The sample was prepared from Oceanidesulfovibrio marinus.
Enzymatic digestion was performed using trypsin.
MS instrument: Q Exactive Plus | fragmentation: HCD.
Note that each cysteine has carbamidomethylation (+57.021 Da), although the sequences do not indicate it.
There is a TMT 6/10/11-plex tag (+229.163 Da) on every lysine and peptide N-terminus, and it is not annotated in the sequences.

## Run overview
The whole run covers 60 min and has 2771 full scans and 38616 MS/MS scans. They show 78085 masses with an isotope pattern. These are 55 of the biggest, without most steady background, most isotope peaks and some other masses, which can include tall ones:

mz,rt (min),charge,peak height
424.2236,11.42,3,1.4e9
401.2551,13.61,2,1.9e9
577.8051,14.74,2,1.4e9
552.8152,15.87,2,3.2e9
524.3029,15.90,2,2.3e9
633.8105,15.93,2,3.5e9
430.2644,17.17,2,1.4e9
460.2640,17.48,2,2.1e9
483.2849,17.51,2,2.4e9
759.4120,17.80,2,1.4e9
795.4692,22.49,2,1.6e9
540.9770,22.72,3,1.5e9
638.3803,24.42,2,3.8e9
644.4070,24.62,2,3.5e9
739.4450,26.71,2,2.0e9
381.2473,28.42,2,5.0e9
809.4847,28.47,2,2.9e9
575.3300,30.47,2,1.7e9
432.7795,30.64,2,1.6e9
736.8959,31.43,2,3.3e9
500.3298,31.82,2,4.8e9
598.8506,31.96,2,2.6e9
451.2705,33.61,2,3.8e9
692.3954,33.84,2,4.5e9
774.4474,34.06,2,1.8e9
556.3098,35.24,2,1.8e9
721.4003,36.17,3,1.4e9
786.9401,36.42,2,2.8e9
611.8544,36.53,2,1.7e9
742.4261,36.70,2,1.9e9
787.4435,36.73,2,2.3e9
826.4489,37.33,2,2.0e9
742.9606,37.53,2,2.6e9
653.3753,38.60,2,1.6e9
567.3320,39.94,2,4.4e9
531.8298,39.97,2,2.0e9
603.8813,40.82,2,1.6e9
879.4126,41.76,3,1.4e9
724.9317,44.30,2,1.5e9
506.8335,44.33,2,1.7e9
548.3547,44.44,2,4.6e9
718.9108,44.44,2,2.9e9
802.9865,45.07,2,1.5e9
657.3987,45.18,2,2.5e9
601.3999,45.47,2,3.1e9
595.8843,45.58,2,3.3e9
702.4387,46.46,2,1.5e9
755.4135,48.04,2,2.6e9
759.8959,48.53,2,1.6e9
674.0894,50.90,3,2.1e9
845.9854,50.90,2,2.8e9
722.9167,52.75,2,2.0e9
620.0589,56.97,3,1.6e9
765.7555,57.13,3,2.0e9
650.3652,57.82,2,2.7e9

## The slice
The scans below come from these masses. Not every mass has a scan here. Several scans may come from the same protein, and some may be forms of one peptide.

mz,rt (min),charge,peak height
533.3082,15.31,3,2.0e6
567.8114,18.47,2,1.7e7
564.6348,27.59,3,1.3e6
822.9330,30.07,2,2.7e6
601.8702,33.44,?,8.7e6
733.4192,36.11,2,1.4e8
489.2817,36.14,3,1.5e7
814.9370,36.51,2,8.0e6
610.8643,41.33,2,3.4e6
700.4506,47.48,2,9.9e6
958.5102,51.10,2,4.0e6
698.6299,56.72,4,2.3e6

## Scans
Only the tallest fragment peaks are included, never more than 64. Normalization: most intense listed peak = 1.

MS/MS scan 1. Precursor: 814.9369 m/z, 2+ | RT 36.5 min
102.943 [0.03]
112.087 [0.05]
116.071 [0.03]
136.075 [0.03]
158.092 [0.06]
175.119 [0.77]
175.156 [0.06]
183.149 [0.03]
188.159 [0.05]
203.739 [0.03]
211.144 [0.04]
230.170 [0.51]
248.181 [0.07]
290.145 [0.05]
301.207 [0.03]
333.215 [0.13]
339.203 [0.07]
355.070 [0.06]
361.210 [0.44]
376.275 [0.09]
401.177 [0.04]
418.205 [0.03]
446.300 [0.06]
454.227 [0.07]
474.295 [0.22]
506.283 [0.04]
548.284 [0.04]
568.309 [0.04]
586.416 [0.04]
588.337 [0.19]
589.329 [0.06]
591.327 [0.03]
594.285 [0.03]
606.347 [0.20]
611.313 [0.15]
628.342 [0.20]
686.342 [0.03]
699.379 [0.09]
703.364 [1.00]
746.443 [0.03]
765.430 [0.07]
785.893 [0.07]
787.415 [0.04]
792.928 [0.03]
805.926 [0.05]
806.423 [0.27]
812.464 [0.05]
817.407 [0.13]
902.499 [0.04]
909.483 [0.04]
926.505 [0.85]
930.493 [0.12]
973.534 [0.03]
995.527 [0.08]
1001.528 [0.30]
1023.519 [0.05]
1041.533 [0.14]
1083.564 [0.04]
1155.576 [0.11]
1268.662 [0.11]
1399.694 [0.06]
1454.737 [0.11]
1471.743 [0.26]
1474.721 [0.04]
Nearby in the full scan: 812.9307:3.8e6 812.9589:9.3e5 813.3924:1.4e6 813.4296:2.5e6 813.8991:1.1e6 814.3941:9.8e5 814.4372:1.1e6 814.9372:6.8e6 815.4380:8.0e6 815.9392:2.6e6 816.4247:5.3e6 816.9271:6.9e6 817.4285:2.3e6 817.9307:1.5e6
Likeliest peptide: MLNN[+0.9840]NLAPLQDR [99%]
Source protein: P22 coat protein-gene protein 5 (DQK91_08575, A0A6P1ZLJ1)
Annotation: 112.087 -> imm R-NH3; 158.092 -> y1-NH3; 175.119 -> y1; 183.149 -> PL-CO internal; 211.144 -> PL internal; 230.170 -> tag ion; 290.145 -> y2; 333.215 -> a1; 339.203 -> PLQ internal; 361.210 -> b1; 401.177 -> y3-NH3; 418.205 -> y3; 446.300 -> a2; 454.227 -> PLQD internal; 474.295 -> b2; 588.337 -> b3; 611.313 -> y5-NH3; 628.342 -> y5; 686.342 -> b4-NH3; 699.379 -> y6; 703.364 -> b4; 805.926 -> precursor-H2O(2+); 806.423 -> precursor-NH3(2+); 812.464 -> y7; 817.407 -> b5; 902.499 -> a6; 909.483 -> y8-NH3; 926.505 -> y8; 930.493 -> b6; 973.534 -> a7; 1001.528 -> b7; 1023.519 -> y9-H2O; 1041.533 -> y9; 1155.576 -> y10; 1268.662 -> y11

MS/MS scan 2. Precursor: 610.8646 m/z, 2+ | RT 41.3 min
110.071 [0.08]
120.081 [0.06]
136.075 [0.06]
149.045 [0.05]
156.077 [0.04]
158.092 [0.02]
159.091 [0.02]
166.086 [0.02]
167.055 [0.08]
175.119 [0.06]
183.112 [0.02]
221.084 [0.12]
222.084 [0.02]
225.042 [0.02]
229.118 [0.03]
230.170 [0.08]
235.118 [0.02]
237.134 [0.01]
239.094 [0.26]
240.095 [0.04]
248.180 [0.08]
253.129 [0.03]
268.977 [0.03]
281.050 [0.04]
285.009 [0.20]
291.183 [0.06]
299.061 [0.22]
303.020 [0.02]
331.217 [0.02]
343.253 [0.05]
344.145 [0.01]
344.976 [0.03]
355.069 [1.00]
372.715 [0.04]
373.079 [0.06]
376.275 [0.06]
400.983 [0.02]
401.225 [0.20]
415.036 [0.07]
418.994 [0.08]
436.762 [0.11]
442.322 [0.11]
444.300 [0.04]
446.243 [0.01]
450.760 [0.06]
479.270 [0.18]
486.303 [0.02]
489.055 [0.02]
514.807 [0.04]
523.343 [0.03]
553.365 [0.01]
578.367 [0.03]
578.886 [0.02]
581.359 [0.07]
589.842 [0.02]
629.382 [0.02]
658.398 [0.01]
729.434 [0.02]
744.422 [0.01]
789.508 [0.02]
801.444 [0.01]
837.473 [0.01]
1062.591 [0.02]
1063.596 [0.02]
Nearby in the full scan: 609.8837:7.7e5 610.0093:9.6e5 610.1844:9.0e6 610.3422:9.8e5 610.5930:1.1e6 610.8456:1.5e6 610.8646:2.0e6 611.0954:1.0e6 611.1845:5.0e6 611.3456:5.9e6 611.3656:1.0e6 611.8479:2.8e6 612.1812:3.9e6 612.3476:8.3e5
Likeliest peptide: SEIVALGFR [90%]
Source protein: Nucleoside:proton symporter (E8L03_19955, A0ABX6NKB9)
Annotation: 120.081 -> imm F; 158.092 -> y1-NH3; 175.119 -> y1; 230.170 -> tag ion; 446.243 -> b2; 658.398 -> b4; 729.434 -> b5

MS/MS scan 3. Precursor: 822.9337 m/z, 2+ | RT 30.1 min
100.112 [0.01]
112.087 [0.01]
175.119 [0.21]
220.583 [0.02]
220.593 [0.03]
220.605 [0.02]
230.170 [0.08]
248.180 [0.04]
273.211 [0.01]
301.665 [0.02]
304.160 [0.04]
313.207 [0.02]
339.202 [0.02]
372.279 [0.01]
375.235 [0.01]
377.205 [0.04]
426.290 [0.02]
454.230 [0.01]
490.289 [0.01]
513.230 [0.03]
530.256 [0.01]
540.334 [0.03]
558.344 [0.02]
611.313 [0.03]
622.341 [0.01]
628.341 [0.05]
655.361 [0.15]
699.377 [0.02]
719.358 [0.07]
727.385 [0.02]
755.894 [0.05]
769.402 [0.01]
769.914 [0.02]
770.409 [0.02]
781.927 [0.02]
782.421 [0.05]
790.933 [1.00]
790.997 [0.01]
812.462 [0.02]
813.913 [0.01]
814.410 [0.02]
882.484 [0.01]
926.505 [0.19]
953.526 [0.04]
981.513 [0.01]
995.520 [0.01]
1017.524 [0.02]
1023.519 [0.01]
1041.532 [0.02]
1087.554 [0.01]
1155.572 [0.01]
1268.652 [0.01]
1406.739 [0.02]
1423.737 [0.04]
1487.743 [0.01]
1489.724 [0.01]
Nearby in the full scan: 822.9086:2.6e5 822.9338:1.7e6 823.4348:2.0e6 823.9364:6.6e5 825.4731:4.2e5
Against scan 1, the neutral mass is about 15.99 Da heavier. Shared peaks include scan 1's y1, y5, y6, y7, y8, y9, y10 and y11. Shifted by that mass: that scan's b1 to 377.205, b2 to 490.289, b4 to 719.358, b7 to 1017.524.
Likeliest peptide: M[+15.9949]LNN[+0.9840]NLAPLQDR [98%]
Source protein: P22 coat protein-gene protein 5 (DQK91_08575, A0A6P1ZLJ1)
Annotation: 112.087 -> imm R-NH3; 175.119 -> y1; 230.170 -> tag ion; 339.202 -> PLQ internal; 377.205 -> b1; 426.290 -> b2-CH4SO; 454.230 -> PLQD internal; 490.289 -> b2; 540.334 -> b3-CH4SO; 611.313 -> y5-NH3; 628.341 -> y5; 655.361 -> b4-CH4SO; 699.377 -> y6; 719.358 -> b4; 769.402 -> b5-CH4SO; 790.933 -> precursor-CH4SO(2+); 812.462 -> y7; 882.484 -> b6-CH4SO; 926.505 -> y8; 953.526 -> b7-CH4SO; 1017.524 -> b7; 1023.519 -> y9-H2O; 1041.532 -> y9; 1155.572 -> y10; 1268.652 -> y11; 1406.739 -> b11-CH4SO

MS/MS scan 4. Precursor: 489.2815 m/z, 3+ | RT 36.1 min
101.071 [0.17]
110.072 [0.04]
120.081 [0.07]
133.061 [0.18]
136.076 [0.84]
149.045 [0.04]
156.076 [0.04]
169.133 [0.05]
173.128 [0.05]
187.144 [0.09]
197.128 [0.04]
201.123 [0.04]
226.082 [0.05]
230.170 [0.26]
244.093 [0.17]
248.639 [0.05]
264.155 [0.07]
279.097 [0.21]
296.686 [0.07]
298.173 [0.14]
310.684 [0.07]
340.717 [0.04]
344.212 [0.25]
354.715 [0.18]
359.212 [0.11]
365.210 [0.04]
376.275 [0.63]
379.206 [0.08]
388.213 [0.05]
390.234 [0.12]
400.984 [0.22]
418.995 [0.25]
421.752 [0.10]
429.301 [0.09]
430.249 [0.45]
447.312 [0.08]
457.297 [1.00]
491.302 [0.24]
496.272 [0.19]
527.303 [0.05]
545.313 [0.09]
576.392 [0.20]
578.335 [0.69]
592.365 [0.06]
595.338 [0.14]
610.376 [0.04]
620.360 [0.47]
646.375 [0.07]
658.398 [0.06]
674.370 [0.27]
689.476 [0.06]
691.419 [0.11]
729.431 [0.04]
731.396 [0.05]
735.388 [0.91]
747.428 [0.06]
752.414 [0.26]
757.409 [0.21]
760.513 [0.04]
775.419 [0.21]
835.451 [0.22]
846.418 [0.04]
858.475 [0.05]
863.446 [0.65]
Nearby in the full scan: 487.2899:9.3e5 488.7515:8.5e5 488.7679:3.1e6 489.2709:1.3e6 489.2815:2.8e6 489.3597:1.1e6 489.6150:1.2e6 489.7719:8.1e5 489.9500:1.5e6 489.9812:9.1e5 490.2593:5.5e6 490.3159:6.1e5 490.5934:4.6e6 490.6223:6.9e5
Likeliest peptide: EAPFTLSDK [99%]
Source protein: P22 coat protein-gene protein 5 (DQK91_08575, A0A6P1ZLJ1)
Annotation: 120.081 -> imm F; 230.170 -> tag ion; 359.212 -> b1; 376.275 -> y1; 430.249 -> b2; 491.302 -> y2; 527.303 -> b3; 545.313 -> y8-H2O(2+); 578.335 -> y3; 646.375 -> a4; 674.370 -> b4; 691.419 -> y4; 747.428 -> a5; 757.409 -> b5-H2O; 775.419 -> b5
Probable co-eluting peptide: EHVLALSLK [z=3] - 496.272 -> b2; 576.392 -> y3; 595.338 -> b3; 689.476 -> y4; 760.513 -> y5

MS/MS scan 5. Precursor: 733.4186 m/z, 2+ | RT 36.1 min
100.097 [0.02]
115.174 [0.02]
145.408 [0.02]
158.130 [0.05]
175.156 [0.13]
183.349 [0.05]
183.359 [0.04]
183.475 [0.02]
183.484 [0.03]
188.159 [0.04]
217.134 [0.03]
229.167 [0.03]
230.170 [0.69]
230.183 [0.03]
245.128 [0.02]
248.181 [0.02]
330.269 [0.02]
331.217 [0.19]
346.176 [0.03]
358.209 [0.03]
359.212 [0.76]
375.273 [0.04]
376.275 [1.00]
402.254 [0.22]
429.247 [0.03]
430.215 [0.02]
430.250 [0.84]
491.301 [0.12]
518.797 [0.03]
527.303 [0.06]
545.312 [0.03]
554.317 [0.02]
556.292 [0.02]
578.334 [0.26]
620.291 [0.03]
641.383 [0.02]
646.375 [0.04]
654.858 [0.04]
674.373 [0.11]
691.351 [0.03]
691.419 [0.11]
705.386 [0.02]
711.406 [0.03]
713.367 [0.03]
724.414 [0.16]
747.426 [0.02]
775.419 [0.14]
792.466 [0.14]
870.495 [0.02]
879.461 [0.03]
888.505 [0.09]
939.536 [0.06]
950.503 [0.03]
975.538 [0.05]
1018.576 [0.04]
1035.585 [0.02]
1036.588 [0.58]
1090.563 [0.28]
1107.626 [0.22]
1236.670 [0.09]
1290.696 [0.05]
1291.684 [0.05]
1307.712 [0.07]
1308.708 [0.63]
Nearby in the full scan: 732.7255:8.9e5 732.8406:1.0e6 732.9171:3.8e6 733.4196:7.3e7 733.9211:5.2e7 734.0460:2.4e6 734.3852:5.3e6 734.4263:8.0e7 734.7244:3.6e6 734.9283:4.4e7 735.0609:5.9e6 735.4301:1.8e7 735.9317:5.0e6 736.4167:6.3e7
The same neutral mass as scan 4, in a different charge state and at about the same time. The peaks in common include that scan's b2, b3, b4, b5, y1, y2, y3 and y4.
Likeliest peptide: EAPFTLSDK [99%]
Source protein: P22 coat protein-gene protein 5 (DQK91_08575, A0A6P1ZLJ1)
Annotation: 217.134 -> PF-CO internal; 230.170 -> tag ion; 245.128 -> PF internal; 331.217 -> a1; 346.176 -> PFT internal; 359.212 -> b1; 376.275 -> y1; 402.254 -> a2; 430.250 -> b2; 491.301 -> y2; 518.797 -> y7(2+); 527.303 -> b3; 545.312 -> y8-H2O(2+); 554.317 -> y8(2+); 578.334 -> y3; 646.375 -> a4; 674.373 -> b4; 691.419 -> y4; 724.414 -> precursor-H2O(2+); 747.426 -> a5; 775.419 -> b5; 792.466 -> y5; 870.495 -> b6-H2O; 888.505 -> b6; 939.536 -> y6; 975.538 -> b7; 1018.576 -> y7-H2O; 1036.588 -> y7; 1090.563 -> b8; 1107.626 -> y8

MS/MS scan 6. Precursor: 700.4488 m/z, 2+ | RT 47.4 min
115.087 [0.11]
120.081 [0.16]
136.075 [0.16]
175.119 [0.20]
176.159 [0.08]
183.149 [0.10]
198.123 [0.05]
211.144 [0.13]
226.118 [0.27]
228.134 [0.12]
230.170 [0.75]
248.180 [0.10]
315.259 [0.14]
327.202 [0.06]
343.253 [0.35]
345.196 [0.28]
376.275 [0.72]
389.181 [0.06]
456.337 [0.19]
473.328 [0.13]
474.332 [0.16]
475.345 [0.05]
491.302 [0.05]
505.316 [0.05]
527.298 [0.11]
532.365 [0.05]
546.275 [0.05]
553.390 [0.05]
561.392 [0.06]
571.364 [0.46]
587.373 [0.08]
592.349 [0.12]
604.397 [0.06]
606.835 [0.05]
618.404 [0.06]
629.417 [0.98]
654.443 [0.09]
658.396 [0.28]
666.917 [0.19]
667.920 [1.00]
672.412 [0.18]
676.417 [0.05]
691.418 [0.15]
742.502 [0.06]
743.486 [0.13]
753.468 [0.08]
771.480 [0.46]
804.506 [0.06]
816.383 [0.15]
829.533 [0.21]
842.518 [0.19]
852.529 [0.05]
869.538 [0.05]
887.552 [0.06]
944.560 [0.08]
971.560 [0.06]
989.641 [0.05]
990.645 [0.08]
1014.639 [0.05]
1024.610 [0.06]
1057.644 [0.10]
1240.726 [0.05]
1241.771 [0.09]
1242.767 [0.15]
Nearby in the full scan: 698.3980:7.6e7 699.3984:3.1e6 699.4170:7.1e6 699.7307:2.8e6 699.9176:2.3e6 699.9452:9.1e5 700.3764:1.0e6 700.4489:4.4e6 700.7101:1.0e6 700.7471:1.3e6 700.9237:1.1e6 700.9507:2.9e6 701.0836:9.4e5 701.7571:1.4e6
Likeliest peptide: LLDSIPGVK [99%]
Source protein: ABC transporter permease (E8L03_18690, A0ABX6NLG6)
Annotation: 230.170 -> tag ion; 315.259 -> a1; 343.253 -> b1; 376.275 -> y1; 456.337 -> b2; 475.345 -> y2; 532.365 -> y3; 571.364 -> b3; 629.417 -> y4; 658.396 -> b4; 742.502 -> y5; 743.486 -> a5; 753.468 -> b5-H2O; 771.480 -> b5; 829.533 -> y6; 944.560 -> y7; 1057.644 -> y8

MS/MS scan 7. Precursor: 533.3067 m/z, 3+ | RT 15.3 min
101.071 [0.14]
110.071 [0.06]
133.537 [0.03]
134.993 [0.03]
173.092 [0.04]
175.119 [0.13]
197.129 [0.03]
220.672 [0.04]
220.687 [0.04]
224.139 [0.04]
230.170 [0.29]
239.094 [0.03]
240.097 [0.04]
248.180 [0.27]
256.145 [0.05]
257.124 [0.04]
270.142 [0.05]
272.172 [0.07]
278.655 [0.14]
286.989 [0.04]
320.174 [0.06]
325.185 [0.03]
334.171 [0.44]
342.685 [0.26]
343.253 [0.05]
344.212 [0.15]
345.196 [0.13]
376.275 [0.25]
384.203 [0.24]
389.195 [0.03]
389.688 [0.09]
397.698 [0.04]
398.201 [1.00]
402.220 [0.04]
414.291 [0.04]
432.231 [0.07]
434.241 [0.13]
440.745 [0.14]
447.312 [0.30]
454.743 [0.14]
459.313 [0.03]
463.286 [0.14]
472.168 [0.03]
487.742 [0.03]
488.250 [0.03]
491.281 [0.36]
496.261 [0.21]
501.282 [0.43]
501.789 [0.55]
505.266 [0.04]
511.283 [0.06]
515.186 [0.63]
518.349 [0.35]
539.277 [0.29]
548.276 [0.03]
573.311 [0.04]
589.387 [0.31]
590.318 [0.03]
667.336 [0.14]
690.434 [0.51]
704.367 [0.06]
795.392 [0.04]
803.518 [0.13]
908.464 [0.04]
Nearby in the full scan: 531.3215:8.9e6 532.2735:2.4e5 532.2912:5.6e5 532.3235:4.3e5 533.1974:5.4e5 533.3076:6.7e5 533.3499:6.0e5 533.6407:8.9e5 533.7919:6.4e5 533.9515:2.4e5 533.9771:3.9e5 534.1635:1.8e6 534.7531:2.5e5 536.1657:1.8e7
Likeliest peptide: N[+0.9840]GHQQITAAAK [98%]
Source protein: histidine kinase (E8L03_02235, A0ABX6NB50)
Annotation: 101.071 -> imm Q; 110.071 -> imm H; 173.092 -> TA internal; 230.170 -> tag ion; 257.124 -> QQ internal; 270.142 -> b3(2+); 334.171 -> b4(2+); 345.196 -> b1; 376.275 -> y1; 389.195 -> b5-H2O(2+); 389.688 -> b5-NH3(2+); 398.201 -> b5(2+); 402.220 -> b2; 447.312 -> y2; 454.743 -> b6(2+); 496.261 -> b7-H2O(2+); 505.266 -> b7(2+); 511.283 -> a3; 518.349 -> y3; 539.277 -> b3; 589.387 -> y4; 667.336 -> b4; 690.434 -> y5; 795.392 -> b5; 803.518 -> y6

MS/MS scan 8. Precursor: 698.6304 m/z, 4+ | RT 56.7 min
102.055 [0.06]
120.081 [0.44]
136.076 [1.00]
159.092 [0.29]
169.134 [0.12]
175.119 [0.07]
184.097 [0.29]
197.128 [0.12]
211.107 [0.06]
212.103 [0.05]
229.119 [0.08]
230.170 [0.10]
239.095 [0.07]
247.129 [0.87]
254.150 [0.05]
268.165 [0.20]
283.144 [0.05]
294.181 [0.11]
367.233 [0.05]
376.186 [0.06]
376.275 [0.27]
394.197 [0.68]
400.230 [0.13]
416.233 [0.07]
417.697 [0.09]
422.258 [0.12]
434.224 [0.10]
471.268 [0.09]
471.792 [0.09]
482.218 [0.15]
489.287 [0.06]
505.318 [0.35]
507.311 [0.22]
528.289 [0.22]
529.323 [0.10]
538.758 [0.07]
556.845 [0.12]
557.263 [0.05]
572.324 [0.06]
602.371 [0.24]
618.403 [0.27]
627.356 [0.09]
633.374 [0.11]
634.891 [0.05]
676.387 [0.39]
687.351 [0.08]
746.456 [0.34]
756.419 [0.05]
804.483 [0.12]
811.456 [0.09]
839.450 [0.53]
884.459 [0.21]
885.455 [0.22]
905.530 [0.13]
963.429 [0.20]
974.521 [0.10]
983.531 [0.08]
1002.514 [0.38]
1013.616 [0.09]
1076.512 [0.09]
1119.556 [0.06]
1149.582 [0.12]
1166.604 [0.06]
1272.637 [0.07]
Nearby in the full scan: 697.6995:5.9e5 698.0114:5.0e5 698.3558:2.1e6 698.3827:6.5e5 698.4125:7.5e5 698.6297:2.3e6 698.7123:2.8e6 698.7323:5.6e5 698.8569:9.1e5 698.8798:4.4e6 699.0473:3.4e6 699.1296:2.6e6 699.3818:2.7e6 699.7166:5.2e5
Likeliest peptide: STALPVGYTEDVLFALEHQDK [50%]
Source protein: Ribonucleoside triphosphate reductase (E8L03_16020, A0ABX6NJY1), if the peptide is right
Annotation: 102.055 -> imm E; 120.081 -> imm F; 136.076 -> imm Y; 230.170 -> tag ion; 254.150 -> PVG internal; 367.233 -> LPVG internal; 376.275 -> y1; 489.287 -> b3; 602.371 -> b4; 756.419 -> y4; 885.455 -> y5

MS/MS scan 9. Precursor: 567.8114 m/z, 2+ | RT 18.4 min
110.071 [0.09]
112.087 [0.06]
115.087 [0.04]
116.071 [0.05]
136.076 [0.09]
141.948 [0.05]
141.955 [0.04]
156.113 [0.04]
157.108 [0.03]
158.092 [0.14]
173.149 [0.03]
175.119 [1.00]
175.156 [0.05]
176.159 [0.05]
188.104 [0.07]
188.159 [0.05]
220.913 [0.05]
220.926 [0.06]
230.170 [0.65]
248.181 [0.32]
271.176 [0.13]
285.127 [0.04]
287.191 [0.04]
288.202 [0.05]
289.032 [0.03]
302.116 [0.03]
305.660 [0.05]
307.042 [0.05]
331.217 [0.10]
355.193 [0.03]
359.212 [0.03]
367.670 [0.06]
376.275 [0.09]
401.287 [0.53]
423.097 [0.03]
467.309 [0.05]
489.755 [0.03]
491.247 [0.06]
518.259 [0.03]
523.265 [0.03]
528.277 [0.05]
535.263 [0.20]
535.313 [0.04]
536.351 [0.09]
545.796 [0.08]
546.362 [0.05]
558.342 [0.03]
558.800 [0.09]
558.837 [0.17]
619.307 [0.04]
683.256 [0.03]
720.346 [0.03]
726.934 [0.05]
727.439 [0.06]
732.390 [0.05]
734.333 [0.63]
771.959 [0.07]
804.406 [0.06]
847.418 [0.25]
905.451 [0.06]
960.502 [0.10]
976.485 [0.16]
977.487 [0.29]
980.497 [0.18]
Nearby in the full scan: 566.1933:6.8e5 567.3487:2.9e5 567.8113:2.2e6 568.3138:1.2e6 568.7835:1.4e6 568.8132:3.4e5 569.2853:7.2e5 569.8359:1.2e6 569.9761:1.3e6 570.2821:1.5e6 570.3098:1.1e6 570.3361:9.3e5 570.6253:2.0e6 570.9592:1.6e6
Likeliest peptide: TCQDIIR [99%]
Source protein: histidine kinase (E8L03_02235, A0ABX6NB50)
Annotation: 112.087 -> imm R-NH3; 157.108 -> y1-H2O; 158.092 -> y1-NH3; 175.119 -> y1; 230.170 -> tag ion; 271.176 -> y2-NH3; 288.202 -> y2; 331.217 -> b1; 401.287 -> y3; 491.247 -> b2; 558.800 -> precursor-H2O(2+); 619.307 -> b3; 734.333 -> b4; 804.406 -> y6; 847.418 -> b5; 960.502 -> b6

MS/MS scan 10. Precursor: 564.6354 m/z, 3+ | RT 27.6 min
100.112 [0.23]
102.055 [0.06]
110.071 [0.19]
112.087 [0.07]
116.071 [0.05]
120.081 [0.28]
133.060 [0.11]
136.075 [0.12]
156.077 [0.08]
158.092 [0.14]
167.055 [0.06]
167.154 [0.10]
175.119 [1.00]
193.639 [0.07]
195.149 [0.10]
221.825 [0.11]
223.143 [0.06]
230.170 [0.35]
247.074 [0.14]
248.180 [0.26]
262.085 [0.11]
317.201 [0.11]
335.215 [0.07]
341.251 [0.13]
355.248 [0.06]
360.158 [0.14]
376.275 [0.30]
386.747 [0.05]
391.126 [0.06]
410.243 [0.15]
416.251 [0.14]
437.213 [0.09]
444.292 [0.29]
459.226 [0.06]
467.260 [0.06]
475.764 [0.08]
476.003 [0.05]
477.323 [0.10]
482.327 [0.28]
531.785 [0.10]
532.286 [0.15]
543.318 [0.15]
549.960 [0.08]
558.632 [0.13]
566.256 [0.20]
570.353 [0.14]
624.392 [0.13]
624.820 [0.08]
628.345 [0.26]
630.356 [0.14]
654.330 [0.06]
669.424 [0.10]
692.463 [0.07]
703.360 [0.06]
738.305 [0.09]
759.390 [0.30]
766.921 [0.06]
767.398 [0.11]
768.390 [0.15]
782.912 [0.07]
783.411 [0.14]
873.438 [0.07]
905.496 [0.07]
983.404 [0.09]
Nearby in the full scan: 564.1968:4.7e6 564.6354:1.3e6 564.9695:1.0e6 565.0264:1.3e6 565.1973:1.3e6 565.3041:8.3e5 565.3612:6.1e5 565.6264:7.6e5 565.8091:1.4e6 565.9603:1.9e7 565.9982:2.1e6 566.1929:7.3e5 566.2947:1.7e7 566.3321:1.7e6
Likeliest peptide: RIPLSGTGDEFDR [99%]
Source protein: histidine kinase (E8L03_02235, A0ABX6NB50)
Annotation: 102.055 -> imm E; 112.087 -> imm R-NH3; 120.081 -> imm F; 158.092 -> y1-NH3; 175.119 -> y1; 193.639 -> b1(2+); 230.170 -> tag ion; 355.248 -> b4(2+); 437.213 -> y3; 482.327 -> b2-NH3; 558.632 -> precursor-H2O(3+); 566.256 -> y4; 628.345 -> b10(2+); 692.463 -> b4-NH3; 738.305 -> y6; 759.390 -> b12(2+); 983.404 -> y9

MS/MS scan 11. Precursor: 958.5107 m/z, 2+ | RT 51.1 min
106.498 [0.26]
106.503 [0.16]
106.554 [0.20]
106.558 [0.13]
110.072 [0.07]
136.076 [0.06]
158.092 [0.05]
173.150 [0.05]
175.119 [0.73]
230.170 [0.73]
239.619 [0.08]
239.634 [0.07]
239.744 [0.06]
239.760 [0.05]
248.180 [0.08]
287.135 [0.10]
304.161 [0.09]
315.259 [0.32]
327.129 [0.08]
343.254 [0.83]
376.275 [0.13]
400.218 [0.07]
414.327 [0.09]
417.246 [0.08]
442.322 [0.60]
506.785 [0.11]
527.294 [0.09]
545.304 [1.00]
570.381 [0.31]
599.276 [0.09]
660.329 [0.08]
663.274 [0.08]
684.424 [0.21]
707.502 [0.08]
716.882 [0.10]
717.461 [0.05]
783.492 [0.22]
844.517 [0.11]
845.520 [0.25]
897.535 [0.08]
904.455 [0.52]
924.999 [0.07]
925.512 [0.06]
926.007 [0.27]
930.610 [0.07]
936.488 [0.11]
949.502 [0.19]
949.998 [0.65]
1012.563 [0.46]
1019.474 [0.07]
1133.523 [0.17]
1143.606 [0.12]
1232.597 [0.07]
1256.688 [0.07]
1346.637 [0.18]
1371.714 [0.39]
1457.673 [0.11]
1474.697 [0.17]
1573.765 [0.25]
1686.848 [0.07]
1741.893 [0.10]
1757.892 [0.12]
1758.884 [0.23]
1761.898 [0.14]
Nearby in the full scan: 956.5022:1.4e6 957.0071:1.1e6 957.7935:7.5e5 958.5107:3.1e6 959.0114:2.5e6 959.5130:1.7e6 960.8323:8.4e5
Likeliest peptide: LVQNVNDMLDQIER [99%]
Source protein: histidine kinase (E8L03_02235, A0ABX6NB50)
Annotation: 158.092 -> y1-NH3; 175.119 -> y1; 230.170 -> tag ion; 287.135 -> y2-NH3; 304.161 -> y2; 315.259 -> a1; 343.254 -> b1; 400.218 -> y3-NH3; 414.327 -> a2; 417.246 -> y3; 442.322 -> b2; 527.294 -> y4-H2O; 545.304 -> y4; 570.381 -> b3; 660.329 -> y5; 684.424 -> b4; 783.492 -> b5; 897.535 -> b6; 904.455 -> y7; 949.502 -> precursor-H2O(2+); 949.998 -> precursor-NH3(2+); 1012.563 -> b7; 1019.474 -> y8; 1133.523 -> y9; 1143.606 -> b8; 1232.597 -> y10; 1256.688 -> b9; 1346.637 -> y11; 1371.714 -> b10; 1457.673 -> y12-NH3; 1474.697 -> y12; 1573.765 -> y13; 1741.893 -> b13

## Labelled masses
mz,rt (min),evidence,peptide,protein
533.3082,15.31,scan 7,N[+0.9840]GHQQITAAAK,histidine kinase (A0ABX6NB50)
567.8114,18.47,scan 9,TCQDIIR,histidine kinase (A0ABX6NB50)
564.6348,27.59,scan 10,RIPLSGTGDEFDR,histidine kinase (A0ABX6NB50)
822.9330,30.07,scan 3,M[+15.9949]LNN[+0.9840]NLAPLQDR,P22 coat protein-gene protein 5 (A0A6P1ZLJ1)
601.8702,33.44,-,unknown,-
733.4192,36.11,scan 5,EAPFTLSDK,P22 coat protein-gene protein 5 (A0A6P1ZLJ1)
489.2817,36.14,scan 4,EAPFTLSDK,P22 coat protein-gene protein 5 (A0A6P1ZLJ1)
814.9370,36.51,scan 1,MLNN[+0.9840]NLAPLQDR,P22 coat protein-gene protein 5 (A0A6P1ZLJ1)
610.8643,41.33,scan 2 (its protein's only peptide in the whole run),SEIVALGFR,Nucleoside:proton symporter (A0ABX6NKB9) (rests on one peptide)
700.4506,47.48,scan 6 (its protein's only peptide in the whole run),LLDSIPGVK,ABC transporter permease (A0ABX6NLG6) (rests on one peptide)
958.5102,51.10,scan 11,LVQNVNDMLDQIER,histidine kinase (A0ABX6NB50)
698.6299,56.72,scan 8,STALPVGYTEDVLFALEHQDK (uncertain),"Ribonucleoside triphosphate reductase (A0ABX6NJY1), if the peptide is right"

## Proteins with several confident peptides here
- Scans 1, 3, 4 and 5: 2 peptides of P22 coat protein-gene protein 5 (DQK91_08575, A0A6P1ZLJ1). These scans cover residues 84-92 and 153-164 of its 384 residues.
- Scans 7, 9, 10 and 11: 4 peptides of histidine kinase (E8L03_02235, A0ABX6NB50). These scans cover residues 121-131, 193-199 and 205-231 of its 468 residues.